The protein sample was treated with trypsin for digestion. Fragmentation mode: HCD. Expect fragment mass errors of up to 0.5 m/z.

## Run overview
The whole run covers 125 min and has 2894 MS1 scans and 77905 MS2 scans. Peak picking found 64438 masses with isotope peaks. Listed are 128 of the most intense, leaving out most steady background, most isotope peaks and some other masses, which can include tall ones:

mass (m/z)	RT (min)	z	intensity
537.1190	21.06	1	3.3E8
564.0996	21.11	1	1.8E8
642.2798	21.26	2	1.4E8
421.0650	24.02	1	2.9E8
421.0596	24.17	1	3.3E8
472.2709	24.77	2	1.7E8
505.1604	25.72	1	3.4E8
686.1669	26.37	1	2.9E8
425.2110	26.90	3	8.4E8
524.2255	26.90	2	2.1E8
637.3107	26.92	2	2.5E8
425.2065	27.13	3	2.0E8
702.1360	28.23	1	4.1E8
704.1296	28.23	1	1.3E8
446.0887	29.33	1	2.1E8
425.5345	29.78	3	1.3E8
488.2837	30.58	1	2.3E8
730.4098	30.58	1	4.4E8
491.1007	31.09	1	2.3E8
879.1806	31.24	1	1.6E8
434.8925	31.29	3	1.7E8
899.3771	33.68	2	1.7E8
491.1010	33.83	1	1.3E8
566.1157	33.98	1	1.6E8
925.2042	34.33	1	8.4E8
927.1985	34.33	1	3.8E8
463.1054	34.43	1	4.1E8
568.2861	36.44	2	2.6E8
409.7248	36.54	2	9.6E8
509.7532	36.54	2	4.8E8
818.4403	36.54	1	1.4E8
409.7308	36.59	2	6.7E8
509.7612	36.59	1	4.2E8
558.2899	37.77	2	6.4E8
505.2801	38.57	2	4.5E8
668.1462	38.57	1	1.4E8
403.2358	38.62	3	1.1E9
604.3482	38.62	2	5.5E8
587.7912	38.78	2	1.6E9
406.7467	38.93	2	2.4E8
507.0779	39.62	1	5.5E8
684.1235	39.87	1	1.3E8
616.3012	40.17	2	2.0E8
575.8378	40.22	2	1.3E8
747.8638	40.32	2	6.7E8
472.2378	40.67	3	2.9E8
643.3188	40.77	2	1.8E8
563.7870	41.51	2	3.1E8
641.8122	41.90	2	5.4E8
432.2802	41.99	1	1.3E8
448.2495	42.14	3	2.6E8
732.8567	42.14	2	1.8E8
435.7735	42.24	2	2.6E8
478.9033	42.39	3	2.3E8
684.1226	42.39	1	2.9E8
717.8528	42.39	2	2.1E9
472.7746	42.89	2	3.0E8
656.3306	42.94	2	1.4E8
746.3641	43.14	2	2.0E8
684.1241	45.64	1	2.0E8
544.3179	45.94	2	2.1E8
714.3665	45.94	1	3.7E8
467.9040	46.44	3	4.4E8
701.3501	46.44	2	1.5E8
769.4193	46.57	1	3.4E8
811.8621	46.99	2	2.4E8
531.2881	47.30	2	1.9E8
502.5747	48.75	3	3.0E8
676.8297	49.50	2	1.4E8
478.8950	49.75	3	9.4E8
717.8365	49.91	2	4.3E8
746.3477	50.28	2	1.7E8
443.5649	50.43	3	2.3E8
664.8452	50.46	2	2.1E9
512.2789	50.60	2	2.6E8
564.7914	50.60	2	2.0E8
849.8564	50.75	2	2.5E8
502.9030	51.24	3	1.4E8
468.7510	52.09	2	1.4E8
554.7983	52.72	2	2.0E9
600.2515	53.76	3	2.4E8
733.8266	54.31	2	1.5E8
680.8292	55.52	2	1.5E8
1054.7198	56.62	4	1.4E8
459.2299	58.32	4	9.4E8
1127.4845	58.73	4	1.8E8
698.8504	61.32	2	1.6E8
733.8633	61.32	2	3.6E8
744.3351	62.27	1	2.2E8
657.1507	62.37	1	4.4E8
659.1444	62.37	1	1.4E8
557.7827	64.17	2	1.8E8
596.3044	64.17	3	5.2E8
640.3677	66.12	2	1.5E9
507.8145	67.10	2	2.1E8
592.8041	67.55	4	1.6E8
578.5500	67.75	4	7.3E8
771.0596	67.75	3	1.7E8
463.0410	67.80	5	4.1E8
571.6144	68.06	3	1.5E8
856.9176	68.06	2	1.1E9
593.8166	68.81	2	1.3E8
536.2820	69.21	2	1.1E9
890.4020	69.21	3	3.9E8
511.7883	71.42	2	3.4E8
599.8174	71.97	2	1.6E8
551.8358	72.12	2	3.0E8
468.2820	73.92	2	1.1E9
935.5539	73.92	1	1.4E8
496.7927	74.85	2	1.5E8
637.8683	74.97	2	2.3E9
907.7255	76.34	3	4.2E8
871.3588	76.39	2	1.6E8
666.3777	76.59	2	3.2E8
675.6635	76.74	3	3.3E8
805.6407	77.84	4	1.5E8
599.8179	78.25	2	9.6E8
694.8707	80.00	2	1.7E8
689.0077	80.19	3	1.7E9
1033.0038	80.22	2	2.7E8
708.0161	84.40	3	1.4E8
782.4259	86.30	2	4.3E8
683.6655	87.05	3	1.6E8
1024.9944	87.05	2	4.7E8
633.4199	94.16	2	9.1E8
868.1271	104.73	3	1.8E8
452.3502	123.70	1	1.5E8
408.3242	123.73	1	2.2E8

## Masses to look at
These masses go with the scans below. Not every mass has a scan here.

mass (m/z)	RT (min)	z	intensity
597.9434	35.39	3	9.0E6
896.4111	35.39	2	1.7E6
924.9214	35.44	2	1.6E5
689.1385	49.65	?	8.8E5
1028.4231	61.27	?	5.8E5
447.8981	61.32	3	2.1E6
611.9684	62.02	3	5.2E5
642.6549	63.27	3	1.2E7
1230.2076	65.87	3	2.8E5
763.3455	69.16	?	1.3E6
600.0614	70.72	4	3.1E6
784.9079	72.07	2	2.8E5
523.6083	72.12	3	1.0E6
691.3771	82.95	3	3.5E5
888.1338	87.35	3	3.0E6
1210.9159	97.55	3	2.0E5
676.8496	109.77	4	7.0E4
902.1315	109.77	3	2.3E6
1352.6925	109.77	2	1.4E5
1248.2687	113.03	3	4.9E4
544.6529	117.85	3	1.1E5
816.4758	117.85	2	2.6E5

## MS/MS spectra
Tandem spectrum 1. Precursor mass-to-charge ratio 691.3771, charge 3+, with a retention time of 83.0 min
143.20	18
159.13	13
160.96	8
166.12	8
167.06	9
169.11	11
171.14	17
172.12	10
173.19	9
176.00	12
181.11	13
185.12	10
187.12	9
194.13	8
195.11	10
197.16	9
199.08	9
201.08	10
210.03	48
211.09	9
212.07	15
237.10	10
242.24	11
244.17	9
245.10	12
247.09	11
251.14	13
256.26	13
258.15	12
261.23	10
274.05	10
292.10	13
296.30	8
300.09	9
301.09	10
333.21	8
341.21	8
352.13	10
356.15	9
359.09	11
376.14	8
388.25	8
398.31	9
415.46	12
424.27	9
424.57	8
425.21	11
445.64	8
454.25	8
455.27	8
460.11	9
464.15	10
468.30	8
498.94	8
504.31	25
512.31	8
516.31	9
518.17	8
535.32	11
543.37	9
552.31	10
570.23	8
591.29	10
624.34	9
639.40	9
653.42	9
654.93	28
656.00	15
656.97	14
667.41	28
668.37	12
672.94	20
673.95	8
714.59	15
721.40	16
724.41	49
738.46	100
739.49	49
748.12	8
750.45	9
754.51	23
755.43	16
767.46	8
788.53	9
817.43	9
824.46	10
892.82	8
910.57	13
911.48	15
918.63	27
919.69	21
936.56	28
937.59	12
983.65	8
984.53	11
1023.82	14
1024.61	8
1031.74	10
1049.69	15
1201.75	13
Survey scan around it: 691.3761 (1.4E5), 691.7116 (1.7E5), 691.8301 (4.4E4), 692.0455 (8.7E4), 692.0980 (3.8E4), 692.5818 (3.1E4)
Assigned peaks:
y2-NH3 244.17
y2 261.23
y3 424.27
b4 504.31
y9++ 512.31
y4-NH3 535.32
y4 552.31
a5 639.40
y5 653.42
b5 667.41
b5 iso1 668.37
y6 724.41
b6 738.46
b6 iso1 739.49
y8 910.57
b8 936.56
b8 iso1 937.59
b9 1049.69
Candidate: H(+57.02)PVLYAPTILSVATQYNK
Confidence: 0.45
Alternatives: (+57.02)-HPVLYAPTILSVATQYNK [0.40]

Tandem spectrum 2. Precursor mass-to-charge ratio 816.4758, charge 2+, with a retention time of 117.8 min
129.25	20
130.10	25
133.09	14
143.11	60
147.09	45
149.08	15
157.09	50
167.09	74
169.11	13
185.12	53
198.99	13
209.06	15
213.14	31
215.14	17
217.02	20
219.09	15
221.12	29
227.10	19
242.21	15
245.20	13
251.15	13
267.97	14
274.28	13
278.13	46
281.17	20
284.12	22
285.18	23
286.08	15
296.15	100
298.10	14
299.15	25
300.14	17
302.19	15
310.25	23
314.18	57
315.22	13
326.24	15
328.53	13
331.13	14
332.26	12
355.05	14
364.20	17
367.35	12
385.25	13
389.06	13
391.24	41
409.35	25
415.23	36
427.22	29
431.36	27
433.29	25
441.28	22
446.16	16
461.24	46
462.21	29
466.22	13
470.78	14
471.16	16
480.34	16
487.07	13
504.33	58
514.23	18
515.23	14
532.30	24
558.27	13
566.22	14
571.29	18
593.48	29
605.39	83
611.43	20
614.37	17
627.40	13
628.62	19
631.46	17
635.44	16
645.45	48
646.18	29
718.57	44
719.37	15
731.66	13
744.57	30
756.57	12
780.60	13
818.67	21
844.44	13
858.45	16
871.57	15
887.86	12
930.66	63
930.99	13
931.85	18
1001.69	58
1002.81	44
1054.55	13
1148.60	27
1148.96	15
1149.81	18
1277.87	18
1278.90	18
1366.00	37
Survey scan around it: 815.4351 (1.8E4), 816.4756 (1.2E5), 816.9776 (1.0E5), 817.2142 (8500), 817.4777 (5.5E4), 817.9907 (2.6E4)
Assigned peaks:
y1-NH3 130.10
a2 143.11
y1 147.09
y2 278.13
y3 391.24
y7++ 409.35
b5-H2O 466.22
y4 504.33
y5 605.39
b6 631.46
y6 718.57
y6 iso1 719.37
y13++ 731.66
y8 930.66
y9 1001.69
y9 iso1 1002.81
y10 1148.60
y11 1277.87
y11 iso1 1278.90
Candidate: GLPSEFALVLTLLMK
Confidence: 0.99

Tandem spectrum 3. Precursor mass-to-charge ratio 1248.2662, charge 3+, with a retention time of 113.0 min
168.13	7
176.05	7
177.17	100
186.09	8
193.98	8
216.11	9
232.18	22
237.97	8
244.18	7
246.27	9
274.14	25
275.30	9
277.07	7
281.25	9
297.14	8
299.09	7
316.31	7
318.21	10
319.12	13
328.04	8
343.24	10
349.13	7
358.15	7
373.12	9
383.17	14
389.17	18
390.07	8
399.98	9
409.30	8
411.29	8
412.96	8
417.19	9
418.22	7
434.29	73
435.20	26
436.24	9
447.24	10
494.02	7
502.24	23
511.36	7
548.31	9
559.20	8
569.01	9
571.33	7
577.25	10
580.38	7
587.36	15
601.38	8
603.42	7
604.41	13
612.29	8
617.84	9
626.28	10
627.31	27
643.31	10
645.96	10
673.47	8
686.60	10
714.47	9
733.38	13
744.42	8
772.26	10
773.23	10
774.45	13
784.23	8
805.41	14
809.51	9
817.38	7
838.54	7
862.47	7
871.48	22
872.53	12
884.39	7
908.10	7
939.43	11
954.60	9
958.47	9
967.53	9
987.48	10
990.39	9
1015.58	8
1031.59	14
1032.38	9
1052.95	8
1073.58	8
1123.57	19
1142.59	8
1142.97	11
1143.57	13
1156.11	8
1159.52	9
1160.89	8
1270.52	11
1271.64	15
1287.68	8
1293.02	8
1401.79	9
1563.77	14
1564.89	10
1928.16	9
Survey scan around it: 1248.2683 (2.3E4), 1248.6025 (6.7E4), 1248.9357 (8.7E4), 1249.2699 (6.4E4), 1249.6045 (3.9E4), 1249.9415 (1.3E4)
Assigned peaks:
a1 177.17
y2 246.27
b2 319.12
y3 383.17
b3-NH3 417.19
b3 434.29
b3 iso1 435.20
y9++ 580.38
b5-NH3 587.36
b5 604.41
y5 627.31
b6 733.38
y6 774.45
b7 862.47
y7 871.48
y7 iso1 872.53
b8-H2O 958.47
y8 1031.59
b9 1123.57
y9-NH3 or y29+++ 1142.59
y9 1159.52
y10-NH3 1270.52
y10 1287.68
b22++ 1293.02
y12 1563.77
y12 iso1 1564.89
Candidate: (+57.02)-FNDLGEENFQGLVLIAFSQYLQQC(+57.02)PFDEHVK
Confidence: 0.75

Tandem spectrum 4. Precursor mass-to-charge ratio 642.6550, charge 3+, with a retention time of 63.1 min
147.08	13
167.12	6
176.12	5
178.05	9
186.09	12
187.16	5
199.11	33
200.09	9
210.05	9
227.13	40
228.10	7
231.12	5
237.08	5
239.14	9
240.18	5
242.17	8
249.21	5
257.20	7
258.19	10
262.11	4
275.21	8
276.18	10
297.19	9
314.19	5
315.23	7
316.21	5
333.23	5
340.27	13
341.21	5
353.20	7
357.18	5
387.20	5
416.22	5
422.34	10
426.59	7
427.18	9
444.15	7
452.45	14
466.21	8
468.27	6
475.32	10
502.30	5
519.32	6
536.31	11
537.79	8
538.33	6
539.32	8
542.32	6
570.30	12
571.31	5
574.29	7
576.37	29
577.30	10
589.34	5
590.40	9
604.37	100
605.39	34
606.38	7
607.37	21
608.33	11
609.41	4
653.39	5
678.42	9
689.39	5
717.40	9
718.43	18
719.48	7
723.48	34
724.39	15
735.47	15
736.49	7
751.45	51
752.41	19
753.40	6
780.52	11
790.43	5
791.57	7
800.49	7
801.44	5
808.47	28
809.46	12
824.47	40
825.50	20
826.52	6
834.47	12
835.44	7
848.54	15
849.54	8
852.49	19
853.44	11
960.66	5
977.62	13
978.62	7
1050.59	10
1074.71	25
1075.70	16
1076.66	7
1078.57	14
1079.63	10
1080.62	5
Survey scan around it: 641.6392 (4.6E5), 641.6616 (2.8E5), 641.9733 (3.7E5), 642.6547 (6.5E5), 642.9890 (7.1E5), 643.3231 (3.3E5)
Assigned peaks:
y1 147.08
y2-H2O 257.20
y2-NH3 258.19
y2 275.21
a2 333.23
y3 422.34
b4 or b8++ 475.32
y4-NH3 519.32
y4 536.31
a5 576.37
y5-NH3 590.40
b5 604.37
b5 iso1 605.39
y5 607.37
y5 iso1 608.33
y12-H2O++ or y6-H2O 717.40
y6-NH3 718.43
y6-NH3 iso1 719.48
a6 723.48
y6 735.47
y6 iso1 736.49
b6 751.45
b6 iso1 752.41
a7 824.47
b7-H2O 834.47
y7 848.54
y7 iso1 849.54
b7 852.49
b7 iso1 853.44
y8 977.62
y8 iso1 978.62
y9 1074.71
y9 iso1 1075.70
b9 1078.57
b9 iso1 1079.63
Candidate: (+57.02)-RFGGEFTPELQANFQK
Confidence: 0.45
Alternatives: RFGGE(+57.02)FTPELQANFQK [0.15]

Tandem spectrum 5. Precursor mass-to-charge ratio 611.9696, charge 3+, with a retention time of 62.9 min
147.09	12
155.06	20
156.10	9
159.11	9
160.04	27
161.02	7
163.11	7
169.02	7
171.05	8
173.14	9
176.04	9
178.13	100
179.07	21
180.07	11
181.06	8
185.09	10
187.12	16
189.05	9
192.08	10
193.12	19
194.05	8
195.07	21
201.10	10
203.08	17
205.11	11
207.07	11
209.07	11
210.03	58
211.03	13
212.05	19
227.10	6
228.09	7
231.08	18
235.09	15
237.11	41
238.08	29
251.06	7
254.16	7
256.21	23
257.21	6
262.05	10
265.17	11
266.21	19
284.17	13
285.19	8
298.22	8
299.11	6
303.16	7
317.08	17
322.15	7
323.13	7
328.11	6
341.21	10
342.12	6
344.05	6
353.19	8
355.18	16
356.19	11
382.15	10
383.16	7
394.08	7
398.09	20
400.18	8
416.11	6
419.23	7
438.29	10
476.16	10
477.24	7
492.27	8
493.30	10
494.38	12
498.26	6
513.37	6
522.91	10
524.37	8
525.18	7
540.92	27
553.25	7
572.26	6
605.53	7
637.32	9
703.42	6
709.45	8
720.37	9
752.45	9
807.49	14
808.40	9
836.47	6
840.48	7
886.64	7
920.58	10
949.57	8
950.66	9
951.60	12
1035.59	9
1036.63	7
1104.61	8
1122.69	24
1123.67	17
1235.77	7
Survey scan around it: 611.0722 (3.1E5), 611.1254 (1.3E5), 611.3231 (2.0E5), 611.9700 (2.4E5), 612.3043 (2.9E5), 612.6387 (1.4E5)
Assigned peaks:
y1 147.09
y3++ 178.13
a2 203.08
b2 231.08
y2-H2O 266.21
y2 284.17
y5++ 303.16
b3 344.05
y3 355.18
b8++ 400.18
y4 492.27
b5 498.26
y6-NH3 703.42
y6 720.37
y7 807.49
y7 iso1 808.40
y8 920.58
y9 1035.59
y9 iso1 1036.63
y10 1122.69
y10 iso1 1123.67
y11 1235.77
Candidate: DDLPGTLSDLSDLHAHK
Confidence: 0.99

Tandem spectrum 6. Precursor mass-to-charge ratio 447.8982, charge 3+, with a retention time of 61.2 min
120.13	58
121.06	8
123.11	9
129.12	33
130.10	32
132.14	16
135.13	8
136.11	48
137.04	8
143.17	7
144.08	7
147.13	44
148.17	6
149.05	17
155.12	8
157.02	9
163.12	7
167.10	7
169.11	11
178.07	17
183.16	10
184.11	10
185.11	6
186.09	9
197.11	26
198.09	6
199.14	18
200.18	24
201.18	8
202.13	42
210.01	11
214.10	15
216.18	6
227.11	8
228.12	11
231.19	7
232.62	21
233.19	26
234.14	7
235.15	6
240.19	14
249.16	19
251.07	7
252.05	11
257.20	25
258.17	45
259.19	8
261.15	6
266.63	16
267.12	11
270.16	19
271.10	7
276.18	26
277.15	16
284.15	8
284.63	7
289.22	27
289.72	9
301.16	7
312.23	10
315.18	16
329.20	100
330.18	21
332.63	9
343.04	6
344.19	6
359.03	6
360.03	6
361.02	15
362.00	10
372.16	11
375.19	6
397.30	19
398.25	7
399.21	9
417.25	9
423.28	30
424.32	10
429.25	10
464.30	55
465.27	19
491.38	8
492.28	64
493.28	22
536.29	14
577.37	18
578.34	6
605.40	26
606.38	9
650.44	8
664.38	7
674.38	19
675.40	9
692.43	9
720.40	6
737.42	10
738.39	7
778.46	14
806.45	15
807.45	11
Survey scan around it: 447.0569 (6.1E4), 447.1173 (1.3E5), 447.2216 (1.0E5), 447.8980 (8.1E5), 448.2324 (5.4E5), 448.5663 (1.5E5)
Assigned peaks:
immonium F 120.13
y1-H2O 129.12
immonium Y 136.11
y1 147.13
b2-NH3 197.11
b2 214.10
y2-H2O 258.17
y2 276.18
a3 301.16
b3 329.20
y3 423.28
y3 iso1 424.32
a4 464.30
b4 492.28
b4 iso1 493.28
y4 536.29
b5 605.40
b5 iso1 606.38
y5 650.44
b6-H2O 674.38
b6-H2O iso1 675.40
b6 692.43
y6-NH3 720.40
y6 737.42
b7 806.45
Candidate: GRDYLSNIFEK
Confidence: 0.99

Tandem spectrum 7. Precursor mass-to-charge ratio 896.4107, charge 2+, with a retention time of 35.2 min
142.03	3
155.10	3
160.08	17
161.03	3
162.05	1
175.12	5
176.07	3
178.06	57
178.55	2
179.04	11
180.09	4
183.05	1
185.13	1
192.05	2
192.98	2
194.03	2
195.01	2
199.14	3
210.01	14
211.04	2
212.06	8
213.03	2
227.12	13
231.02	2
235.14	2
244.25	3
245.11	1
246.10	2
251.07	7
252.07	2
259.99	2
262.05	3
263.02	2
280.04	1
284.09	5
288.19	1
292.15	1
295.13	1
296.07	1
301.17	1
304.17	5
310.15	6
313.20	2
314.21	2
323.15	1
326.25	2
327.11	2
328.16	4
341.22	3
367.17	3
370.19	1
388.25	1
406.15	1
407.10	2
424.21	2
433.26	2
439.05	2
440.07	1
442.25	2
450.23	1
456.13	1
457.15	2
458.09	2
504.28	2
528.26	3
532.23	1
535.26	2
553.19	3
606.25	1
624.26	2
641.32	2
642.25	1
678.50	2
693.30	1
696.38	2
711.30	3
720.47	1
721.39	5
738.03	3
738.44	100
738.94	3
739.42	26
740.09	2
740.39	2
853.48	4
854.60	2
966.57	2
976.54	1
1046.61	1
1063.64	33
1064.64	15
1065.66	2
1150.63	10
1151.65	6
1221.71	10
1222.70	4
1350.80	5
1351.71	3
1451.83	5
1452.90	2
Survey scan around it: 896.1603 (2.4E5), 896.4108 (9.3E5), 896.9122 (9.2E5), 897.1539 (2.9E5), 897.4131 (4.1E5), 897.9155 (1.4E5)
Assigned peaks:
y1 175.12
b3 212.06
y2 304.17
a4 313.20
b4 341.22
y4 504.28
b7-H2O 624.26
y5 641.32
b8-H2O 711.30
y6-NH3 721.39
y6 738.44
y7 853.48
y7 iso1 854.60
y8 966.57
y9 1063.64
y9 iso1 1064.64
y10 1150.63
b12 1151.65
y11 1221.71
y11 iso1 1222.70
y12 1350.80
y12 iso1 1351.71
y13 1451.83
y13 iso1 1452.90
Candidate: GGPETEASPLDPHAEER
Confidence: 0.99

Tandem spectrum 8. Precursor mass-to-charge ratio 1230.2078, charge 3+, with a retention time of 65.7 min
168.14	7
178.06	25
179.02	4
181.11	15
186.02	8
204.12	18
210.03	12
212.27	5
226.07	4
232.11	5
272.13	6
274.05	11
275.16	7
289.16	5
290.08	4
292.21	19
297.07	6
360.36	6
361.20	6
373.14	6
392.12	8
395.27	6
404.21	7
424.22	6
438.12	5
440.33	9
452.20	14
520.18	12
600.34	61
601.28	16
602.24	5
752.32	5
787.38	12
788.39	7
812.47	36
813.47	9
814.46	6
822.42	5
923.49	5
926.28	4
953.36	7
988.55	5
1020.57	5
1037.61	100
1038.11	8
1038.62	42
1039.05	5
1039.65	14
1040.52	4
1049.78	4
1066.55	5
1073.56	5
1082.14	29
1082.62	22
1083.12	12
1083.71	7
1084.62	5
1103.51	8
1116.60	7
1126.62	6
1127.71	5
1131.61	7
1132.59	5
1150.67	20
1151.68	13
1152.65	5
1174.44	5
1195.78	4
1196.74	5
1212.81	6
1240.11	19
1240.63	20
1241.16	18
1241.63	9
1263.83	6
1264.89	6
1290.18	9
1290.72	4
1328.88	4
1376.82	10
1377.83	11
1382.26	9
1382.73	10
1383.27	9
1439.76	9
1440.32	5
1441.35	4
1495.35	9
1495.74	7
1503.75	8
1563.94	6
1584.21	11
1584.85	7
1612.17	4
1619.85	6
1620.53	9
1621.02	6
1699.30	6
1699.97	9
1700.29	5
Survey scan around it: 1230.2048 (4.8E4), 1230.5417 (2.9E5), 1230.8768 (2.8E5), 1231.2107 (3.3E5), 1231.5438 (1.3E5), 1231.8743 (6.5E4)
Assigned peaks:
b2 292.21
a3 424.22
y4 440.33
b3 452.20
y5 600.34
y5 iso1 601.28
y7 812.47
y7 iso1 813.47
y8-NH3 923.49
b7 926.28
y9-NH3 1020.57
y9 1037.61
y18++ 1082.14
y19++ 1131.61
y10 1150.67
y10 iso1 1151.68
y21++ 1240.11
y11 1263.83
y11 iso1 1264.89
y12 1376.82
y24++ 1382.26
y26++ 1503.75
y27++ 1584.21
y29++ 1699.30
Candidate: YQC(+57.02)AC(+57.02)QDGQVGC(+57.02)VPRC(+57.02)EEDLLLPQPDC(+57.02)PAPR
Confidence: 0.99

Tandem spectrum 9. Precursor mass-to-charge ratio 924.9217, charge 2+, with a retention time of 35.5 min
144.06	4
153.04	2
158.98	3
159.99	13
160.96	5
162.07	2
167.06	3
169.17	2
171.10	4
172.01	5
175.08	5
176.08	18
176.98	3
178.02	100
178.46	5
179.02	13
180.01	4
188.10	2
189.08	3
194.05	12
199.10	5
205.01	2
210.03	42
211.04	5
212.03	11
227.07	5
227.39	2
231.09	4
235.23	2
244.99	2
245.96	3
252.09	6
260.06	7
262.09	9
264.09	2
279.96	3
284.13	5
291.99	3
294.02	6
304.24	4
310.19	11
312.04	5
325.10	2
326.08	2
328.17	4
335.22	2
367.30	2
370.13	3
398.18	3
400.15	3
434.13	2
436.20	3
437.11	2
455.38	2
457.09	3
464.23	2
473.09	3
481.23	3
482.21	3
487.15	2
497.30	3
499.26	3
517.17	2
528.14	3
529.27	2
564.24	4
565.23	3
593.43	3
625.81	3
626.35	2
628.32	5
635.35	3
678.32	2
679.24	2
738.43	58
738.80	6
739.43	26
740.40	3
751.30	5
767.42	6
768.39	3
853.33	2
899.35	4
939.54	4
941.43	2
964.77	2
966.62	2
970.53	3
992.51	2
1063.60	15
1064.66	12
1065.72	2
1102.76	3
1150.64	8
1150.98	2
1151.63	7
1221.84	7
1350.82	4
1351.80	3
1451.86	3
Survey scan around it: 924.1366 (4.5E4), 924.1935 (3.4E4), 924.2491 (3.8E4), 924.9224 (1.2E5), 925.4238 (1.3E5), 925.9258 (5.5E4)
Relative to scan 7, the neutral mass is about 57.02 Da heavier. Recurring here: scan 7's y2, y6, y8, y9 and y10. Moved by the same mass: that scan's b4 to 398.18.
Assigned peaks:
a2 144.06
y2 304.24
b4 398.18
b5-H2O 481.23
b5 499.26
b6 628.32
y6 738.43
y8 966.62
y9 1063.60
y9 iso1 1064.66
y10 1150.64
Candidate: (+57.02)-GGPETEASPLDPHAEER
Confidence: 0.55
Alternatives: GGPE(+57.02)TEASPLDPHAEER [0.15]

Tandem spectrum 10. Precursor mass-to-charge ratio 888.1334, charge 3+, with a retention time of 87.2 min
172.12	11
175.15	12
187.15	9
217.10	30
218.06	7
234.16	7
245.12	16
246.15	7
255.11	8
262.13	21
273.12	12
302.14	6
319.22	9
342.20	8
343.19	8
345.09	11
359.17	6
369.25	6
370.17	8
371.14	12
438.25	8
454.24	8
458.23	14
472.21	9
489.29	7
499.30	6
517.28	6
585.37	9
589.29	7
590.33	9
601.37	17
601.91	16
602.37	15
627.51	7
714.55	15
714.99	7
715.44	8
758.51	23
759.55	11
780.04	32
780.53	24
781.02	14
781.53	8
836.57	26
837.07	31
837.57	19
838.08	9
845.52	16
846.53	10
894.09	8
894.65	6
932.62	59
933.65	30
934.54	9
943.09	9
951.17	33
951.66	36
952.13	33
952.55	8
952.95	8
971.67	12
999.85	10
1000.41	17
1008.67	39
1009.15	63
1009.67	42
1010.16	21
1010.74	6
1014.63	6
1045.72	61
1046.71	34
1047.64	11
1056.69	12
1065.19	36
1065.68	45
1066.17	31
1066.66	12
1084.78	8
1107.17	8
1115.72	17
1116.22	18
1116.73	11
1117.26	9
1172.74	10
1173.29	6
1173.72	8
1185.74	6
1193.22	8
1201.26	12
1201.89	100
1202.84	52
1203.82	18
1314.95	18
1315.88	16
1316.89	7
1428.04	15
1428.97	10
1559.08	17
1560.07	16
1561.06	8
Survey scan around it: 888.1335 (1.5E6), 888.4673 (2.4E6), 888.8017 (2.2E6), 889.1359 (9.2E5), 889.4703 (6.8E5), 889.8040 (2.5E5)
Assigned peaks:
y3++ 172.12
y1 175.15
y3 343.19
y5-H2O 499.30
y5 517.28
b5 589.29
b16++ 894.65
b11 1185.74
Candidate: TM(+15.99)SRPVQ(+0.98)GIPTYVLLNTSGISSPAR
Confidence: 0.30
Alternatives: TM(+15.99)SRPVQGIPTYVLLN(+0.98)TSGISSPAR [0.15]

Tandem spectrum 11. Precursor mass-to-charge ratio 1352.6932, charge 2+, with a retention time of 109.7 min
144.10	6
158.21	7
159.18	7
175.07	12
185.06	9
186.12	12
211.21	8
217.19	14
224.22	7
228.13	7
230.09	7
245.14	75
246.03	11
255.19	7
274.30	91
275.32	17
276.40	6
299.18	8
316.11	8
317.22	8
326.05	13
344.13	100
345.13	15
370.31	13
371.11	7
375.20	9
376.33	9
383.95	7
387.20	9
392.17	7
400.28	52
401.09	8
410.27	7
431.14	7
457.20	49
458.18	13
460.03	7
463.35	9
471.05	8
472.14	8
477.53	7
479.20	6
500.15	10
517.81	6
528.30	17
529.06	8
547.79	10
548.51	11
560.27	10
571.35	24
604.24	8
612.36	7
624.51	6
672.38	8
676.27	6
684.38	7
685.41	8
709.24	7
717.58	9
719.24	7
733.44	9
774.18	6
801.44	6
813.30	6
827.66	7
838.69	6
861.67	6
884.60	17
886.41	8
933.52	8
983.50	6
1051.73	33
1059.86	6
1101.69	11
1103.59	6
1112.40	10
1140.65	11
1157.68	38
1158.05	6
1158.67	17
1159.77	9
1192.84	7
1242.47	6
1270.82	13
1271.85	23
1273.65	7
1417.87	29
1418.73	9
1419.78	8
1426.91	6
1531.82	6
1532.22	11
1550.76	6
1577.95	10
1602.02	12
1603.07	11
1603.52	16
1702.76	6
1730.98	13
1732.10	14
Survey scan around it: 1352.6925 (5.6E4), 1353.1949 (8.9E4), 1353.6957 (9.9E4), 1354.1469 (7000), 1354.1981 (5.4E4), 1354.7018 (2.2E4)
Assigned peaks:
y1-NH3 158.21
immonium W 159.18
y1 175.07
a2 217.19
b2 245.14
a3 316.11
b3-H2O 326.05
b3 344.13
y4 400.28
y4 iso1 401.09
b4 457.20
b4 iso1 458.18
y5 528.30
b5 604.24
y6-NH3 624.51
y15++ 801.44
y7 827.66
y8 884.60
b9 1103.59
y11-NH3 1140.65
y11 1157.68
y12 1270.82
y13 1417.87
y13 iso1 1418.73
y15 1602.02
y15 iso1 1603.07
y16 1730.98
y16 iso1 1732.10
Candidate: DEVLFPSWEALFLGSEGWLKPGAR
Confidence: 0.99

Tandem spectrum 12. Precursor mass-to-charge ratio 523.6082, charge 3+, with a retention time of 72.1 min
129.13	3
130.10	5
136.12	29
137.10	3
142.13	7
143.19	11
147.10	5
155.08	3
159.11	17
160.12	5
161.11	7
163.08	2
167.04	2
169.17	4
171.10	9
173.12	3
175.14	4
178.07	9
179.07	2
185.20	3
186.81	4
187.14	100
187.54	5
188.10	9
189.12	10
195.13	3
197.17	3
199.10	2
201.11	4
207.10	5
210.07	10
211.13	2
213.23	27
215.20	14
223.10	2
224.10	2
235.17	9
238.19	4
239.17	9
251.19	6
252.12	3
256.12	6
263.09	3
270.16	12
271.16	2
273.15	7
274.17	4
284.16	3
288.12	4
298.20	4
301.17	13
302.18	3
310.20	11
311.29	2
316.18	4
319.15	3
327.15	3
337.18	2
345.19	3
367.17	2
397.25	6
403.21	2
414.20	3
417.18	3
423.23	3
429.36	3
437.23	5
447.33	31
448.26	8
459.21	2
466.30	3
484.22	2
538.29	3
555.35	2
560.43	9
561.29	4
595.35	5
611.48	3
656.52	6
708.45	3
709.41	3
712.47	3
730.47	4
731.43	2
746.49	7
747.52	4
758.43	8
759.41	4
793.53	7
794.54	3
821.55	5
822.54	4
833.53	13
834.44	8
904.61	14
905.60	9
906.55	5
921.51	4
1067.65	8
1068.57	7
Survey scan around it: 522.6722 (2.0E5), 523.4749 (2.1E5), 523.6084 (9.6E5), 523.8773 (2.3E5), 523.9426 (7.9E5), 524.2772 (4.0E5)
Assigned peaks:
immonium Y 136.12
immonium W 159.11
a2 187.14
b2-H2O 197.17
b2 215.20
y2 310.20
b3 316.18
y3-H2O 429.36
y3 447.33
y3 iso1 448.26
y4 560.43
y4 iso1 561.29
y5 746.49
y5 iso1 747.52
y6 833.53
y6 iso1 834.44
y7 904.61
y7 iso1 905.60
y8 1067.65
y8 iso1 1068.57
Candidate: TLTSVYASWIHYK
Confidence: 0.99

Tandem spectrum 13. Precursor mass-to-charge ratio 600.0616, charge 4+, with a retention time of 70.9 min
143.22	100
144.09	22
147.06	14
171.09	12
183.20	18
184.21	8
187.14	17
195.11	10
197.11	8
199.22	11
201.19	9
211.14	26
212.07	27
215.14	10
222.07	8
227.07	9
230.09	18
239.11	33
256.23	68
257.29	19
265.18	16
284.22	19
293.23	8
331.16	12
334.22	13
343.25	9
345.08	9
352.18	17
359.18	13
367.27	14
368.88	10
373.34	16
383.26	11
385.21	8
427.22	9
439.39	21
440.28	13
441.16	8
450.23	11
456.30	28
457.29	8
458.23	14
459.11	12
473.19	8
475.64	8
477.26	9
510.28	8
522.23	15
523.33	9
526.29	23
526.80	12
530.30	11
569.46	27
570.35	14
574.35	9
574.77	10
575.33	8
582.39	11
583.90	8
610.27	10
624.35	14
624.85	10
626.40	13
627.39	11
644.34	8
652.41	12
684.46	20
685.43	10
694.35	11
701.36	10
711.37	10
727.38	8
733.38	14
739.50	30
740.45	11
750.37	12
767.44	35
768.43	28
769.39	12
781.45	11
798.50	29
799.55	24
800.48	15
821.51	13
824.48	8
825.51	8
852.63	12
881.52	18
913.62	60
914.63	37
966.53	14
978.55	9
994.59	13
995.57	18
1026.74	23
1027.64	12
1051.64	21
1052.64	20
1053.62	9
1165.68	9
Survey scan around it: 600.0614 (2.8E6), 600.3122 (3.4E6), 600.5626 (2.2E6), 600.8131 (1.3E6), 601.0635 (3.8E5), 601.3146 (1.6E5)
Assigned peaks:
y1 147.06
a2 201.19
y4++ 239.11
b3 343.25
b4 456.30
b4 iso1 457.29
y4 477.26
b5 569.46
y5 or b11++ 624.35
y6 739.50
y6 iso1 740.45
y13++ 750.37
b8-NH3 881.52
y9 1051.64
Candidate: LDNLLLDTEGYVKIADFGLC(+57.02)K
Confidence: 0.80

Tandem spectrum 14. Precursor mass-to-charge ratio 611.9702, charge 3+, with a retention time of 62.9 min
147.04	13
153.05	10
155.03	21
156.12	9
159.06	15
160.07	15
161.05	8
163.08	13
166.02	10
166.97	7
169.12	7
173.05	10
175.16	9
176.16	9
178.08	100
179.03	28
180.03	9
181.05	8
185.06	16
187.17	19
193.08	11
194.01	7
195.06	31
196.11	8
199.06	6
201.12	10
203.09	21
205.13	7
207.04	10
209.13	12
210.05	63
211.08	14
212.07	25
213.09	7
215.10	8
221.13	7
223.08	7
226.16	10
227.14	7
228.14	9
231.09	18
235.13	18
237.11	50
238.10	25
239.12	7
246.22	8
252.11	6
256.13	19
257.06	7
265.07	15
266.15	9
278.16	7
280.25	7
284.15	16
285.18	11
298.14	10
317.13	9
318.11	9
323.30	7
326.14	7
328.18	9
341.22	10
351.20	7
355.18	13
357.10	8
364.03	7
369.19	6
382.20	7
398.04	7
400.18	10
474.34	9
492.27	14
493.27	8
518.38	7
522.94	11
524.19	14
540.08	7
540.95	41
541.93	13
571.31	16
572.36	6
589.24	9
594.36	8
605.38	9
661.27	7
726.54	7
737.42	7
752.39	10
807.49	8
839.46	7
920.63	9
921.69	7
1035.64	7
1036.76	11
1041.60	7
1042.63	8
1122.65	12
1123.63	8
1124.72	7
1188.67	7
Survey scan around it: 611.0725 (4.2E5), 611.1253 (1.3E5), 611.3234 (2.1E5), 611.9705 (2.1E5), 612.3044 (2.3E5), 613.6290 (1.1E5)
The same precursor as scan 5 and at about the same time. Recurring here: that scan's y2, y3, y3++, y4, y7, y8, y9 and y10.
Assigned peaks:
y1 147.04
y3++ 178.08
a2 203.09
b2 231.09
y2 284.15
b3-H2O 326.14
y3 355.18
b8++ 400.18
y4-H2O 474.34
y4 492.27
y9++ 518.38
a6 571.31
y5 605.38
y7 807.49
y8 920.63
y9 1035.64
y10 1122.65
y10 iso1 1123.63
Candidate: DDLPGTLSDLSDLHAHK
Confidence: 0.99

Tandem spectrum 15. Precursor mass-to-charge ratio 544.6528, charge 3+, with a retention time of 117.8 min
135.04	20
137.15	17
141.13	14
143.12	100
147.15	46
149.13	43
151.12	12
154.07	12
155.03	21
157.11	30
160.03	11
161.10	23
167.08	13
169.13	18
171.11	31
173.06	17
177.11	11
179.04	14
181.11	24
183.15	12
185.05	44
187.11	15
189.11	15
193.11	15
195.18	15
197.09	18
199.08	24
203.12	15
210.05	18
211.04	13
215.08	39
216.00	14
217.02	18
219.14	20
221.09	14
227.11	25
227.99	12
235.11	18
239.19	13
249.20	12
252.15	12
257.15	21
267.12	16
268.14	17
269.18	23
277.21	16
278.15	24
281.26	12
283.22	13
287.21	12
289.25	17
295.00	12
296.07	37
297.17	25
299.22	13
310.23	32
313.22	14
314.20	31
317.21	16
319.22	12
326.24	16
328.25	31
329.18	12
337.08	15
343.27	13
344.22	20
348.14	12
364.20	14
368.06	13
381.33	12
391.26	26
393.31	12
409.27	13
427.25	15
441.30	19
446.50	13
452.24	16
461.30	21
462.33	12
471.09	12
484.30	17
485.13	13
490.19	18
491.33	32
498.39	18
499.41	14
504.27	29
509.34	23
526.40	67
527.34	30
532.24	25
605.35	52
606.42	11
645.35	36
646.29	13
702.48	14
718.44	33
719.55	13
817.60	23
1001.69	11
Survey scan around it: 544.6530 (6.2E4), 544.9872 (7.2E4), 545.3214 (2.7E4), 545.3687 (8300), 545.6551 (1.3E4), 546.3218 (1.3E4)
The same neutral mass as scan 2, at another charge and at about the same time. The peaks in common include that scan's y1, y2, y3, y4, y5, y6, y7++ and y9.
Assigned peaks:
a2 143.12
y1 147.15
b2 171.11
b3 268.14
y2 278.15
y3 391.26
y7++ 409.27
b5 484.30
y4 504.27
y5 605.35
y5 iso1 606.42
y6 718.44
y6 iso1 719.55
y7 817.60
y9 1001.69
Candidate: GLPSEFALVLTLLMK
Confidence: 0.99

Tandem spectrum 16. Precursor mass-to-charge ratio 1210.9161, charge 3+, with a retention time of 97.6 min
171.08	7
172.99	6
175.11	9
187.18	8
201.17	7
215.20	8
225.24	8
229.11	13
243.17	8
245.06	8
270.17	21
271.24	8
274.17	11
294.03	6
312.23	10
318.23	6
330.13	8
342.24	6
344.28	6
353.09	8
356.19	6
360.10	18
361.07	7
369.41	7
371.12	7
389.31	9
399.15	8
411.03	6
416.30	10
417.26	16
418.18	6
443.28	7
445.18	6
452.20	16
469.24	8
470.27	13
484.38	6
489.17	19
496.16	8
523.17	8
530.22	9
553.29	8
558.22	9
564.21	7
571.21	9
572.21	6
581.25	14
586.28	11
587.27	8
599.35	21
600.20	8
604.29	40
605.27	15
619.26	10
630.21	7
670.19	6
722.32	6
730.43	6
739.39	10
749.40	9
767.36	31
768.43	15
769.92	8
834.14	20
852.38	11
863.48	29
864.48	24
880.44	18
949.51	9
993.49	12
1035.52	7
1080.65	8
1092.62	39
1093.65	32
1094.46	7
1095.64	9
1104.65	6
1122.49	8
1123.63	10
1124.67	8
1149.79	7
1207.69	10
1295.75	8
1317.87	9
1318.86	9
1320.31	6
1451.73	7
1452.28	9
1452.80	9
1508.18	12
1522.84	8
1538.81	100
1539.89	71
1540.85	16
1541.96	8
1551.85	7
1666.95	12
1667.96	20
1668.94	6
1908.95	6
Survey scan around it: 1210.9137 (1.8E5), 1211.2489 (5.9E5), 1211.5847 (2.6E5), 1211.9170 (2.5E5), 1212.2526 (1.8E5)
Assigned peaks:
y1 175.11
b3-H2O or y2-H2O 270.17
a4 389.31
y3 416.30
b4 417.26
b4 iso1 418.18
b6-H2O 599.35
b6-H2O iso1 600.20
y12++ 604.29
b7 730.43
y15++ 769.92
y16++ 834.14
y8 863.48
y10 1035.52
y11 1092.62
y11 iso1 1093.65
b19++ 1095.64
y21++ 1149.79
y24-H2O++ 1320.31
y27++ 1508.18
y15 1538.81
y15 iso1 1539.89
y16 1666.95
y18 1908.95
Candidate: TSVELSLPFDEDYIIEIKPFSDGGDGSSSEQIR
Confidence: 0.98

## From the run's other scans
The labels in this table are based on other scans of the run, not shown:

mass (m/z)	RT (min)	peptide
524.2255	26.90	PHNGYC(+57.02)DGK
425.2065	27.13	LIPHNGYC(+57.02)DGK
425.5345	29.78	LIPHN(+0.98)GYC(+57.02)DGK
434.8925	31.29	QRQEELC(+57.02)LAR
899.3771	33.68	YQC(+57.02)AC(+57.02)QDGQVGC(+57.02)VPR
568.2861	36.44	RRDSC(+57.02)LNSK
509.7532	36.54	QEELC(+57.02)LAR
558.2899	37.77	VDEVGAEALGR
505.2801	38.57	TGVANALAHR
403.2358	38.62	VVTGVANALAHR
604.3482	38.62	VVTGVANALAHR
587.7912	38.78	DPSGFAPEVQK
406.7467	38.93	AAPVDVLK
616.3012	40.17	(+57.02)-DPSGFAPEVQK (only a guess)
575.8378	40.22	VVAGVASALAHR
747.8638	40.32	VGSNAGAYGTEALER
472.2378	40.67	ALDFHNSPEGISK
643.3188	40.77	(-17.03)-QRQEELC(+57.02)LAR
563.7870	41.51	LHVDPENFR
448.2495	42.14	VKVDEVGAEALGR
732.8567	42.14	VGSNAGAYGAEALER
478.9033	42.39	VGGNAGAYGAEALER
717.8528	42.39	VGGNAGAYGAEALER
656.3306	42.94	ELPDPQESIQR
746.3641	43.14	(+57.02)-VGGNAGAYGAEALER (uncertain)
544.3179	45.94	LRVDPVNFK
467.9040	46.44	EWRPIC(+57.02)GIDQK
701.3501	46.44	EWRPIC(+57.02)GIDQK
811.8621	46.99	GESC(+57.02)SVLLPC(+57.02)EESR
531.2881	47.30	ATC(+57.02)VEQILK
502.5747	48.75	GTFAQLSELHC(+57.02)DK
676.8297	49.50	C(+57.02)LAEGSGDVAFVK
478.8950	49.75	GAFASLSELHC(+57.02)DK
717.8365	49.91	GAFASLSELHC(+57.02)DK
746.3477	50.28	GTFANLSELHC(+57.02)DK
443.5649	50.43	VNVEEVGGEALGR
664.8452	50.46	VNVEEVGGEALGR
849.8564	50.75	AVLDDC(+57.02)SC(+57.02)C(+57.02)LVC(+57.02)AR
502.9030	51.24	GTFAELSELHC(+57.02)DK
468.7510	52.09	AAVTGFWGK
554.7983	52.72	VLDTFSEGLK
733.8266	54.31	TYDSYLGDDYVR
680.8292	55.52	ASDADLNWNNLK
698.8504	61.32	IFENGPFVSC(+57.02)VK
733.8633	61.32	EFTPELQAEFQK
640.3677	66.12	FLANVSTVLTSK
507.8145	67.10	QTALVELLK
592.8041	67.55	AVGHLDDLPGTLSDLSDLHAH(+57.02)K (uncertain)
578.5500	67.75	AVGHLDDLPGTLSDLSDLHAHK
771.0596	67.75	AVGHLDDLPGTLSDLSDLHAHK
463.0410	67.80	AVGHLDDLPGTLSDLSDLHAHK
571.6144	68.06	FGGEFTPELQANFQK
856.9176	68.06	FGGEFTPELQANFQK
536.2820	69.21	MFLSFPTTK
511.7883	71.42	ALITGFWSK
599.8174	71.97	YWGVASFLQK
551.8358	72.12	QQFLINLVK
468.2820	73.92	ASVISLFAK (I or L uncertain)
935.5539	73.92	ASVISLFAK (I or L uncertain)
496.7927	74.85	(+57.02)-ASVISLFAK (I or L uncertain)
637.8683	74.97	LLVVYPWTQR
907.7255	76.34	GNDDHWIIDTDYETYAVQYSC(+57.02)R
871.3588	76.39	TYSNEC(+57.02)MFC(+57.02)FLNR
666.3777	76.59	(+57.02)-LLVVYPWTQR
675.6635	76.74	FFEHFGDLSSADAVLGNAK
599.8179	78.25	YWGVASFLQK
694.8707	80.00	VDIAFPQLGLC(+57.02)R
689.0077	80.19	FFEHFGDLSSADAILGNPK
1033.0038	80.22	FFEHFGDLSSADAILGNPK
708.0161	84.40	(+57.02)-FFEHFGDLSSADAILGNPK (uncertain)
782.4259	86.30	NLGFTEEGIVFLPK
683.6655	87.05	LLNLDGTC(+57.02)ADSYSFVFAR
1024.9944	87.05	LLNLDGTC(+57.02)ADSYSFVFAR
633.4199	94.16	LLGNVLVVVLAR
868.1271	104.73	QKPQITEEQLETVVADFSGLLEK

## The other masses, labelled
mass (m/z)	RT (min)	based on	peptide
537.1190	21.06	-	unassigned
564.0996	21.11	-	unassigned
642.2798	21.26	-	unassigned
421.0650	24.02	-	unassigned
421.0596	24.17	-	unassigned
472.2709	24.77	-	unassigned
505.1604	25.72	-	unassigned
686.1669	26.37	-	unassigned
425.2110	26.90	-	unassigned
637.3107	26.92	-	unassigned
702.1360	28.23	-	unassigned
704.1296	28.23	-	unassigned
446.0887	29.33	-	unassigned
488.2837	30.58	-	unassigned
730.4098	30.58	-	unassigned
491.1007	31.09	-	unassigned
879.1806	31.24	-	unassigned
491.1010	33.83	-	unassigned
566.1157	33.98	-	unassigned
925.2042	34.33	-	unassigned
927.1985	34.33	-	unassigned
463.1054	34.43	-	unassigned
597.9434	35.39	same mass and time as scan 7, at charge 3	GGPETEASPLDPHAEER
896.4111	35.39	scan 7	GGPETEASPLDPHAEER
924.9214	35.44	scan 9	(+57.02)-GGPETEASPLDPHAEER (uncertain)
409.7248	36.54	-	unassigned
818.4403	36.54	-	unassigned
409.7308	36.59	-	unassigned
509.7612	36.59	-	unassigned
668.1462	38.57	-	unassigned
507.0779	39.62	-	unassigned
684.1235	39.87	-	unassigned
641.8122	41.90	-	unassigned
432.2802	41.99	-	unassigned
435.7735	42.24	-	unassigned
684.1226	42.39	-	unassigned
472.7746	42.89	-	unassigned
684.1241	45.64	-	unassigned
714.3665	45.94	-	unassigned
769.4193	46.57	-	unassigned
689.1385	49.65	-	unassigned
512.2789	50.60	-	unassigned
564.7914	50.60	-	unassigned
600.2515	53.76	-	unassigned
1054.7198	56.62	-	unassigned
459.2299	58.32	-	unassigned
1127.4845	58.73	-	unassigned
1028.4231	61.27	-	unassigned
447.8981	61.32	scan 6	GRDYLSNIFEK
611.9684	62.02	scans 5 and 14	DDLPGTLSDLSDLHAHK
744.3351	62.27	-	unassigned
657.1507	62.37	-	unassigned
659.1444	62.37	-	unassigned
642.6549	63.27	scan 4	(+57.02)-RFGGEFTPELQANFQK (only a guess)
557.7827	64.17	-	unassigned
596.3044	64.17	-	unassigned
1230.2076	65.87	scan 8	YQC(+57.02)AC(+57.02)QDGQVGC(+57.02)VPRC(+57.02)EEDLLLPQPDC(+57.02)PAPR
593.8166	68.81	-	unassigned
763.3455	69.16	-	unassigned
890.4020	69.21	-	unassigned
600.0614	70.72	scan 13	LDNLLLDTEGYVKIADFGLC(+57.02)K (uncertain)
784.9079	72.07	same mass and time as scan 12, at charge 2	TLTSVYASWIHYK
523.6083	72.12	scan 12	TLTSVYASWIHYK
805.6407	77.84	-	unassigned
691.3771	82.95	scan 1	H(+57.02)PVLYAPTILSVATQYNK (site uncertain)
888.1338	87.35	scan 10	TM(+15.99)SRPVQ(+0.98)GIPTYVLLNTSGISSPAR (only a guess)
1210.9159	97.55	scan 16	TSVELSLPFDEDYIIEIKPFSDGGDGSSSEQIR
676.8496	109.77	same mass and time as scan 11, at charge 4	DEVLFPSWEALFLGSEGWLKPGAR
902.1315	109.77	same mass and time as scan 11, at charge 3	DEVLFPSWEALFLGSEGWLKPGAR
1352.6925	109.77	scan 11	DEVLFPSWEALFLGSEGWLKPGAR
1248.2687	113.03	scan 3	(+57.02)-FNDLGEENFQGLVLIAFSQYLQQC(+57.02)PFDEHVK (uncertain)
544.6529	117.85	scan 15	GLPSEFALVLTLLMK
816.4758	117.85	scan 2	GLPSEFALVLTLLMK
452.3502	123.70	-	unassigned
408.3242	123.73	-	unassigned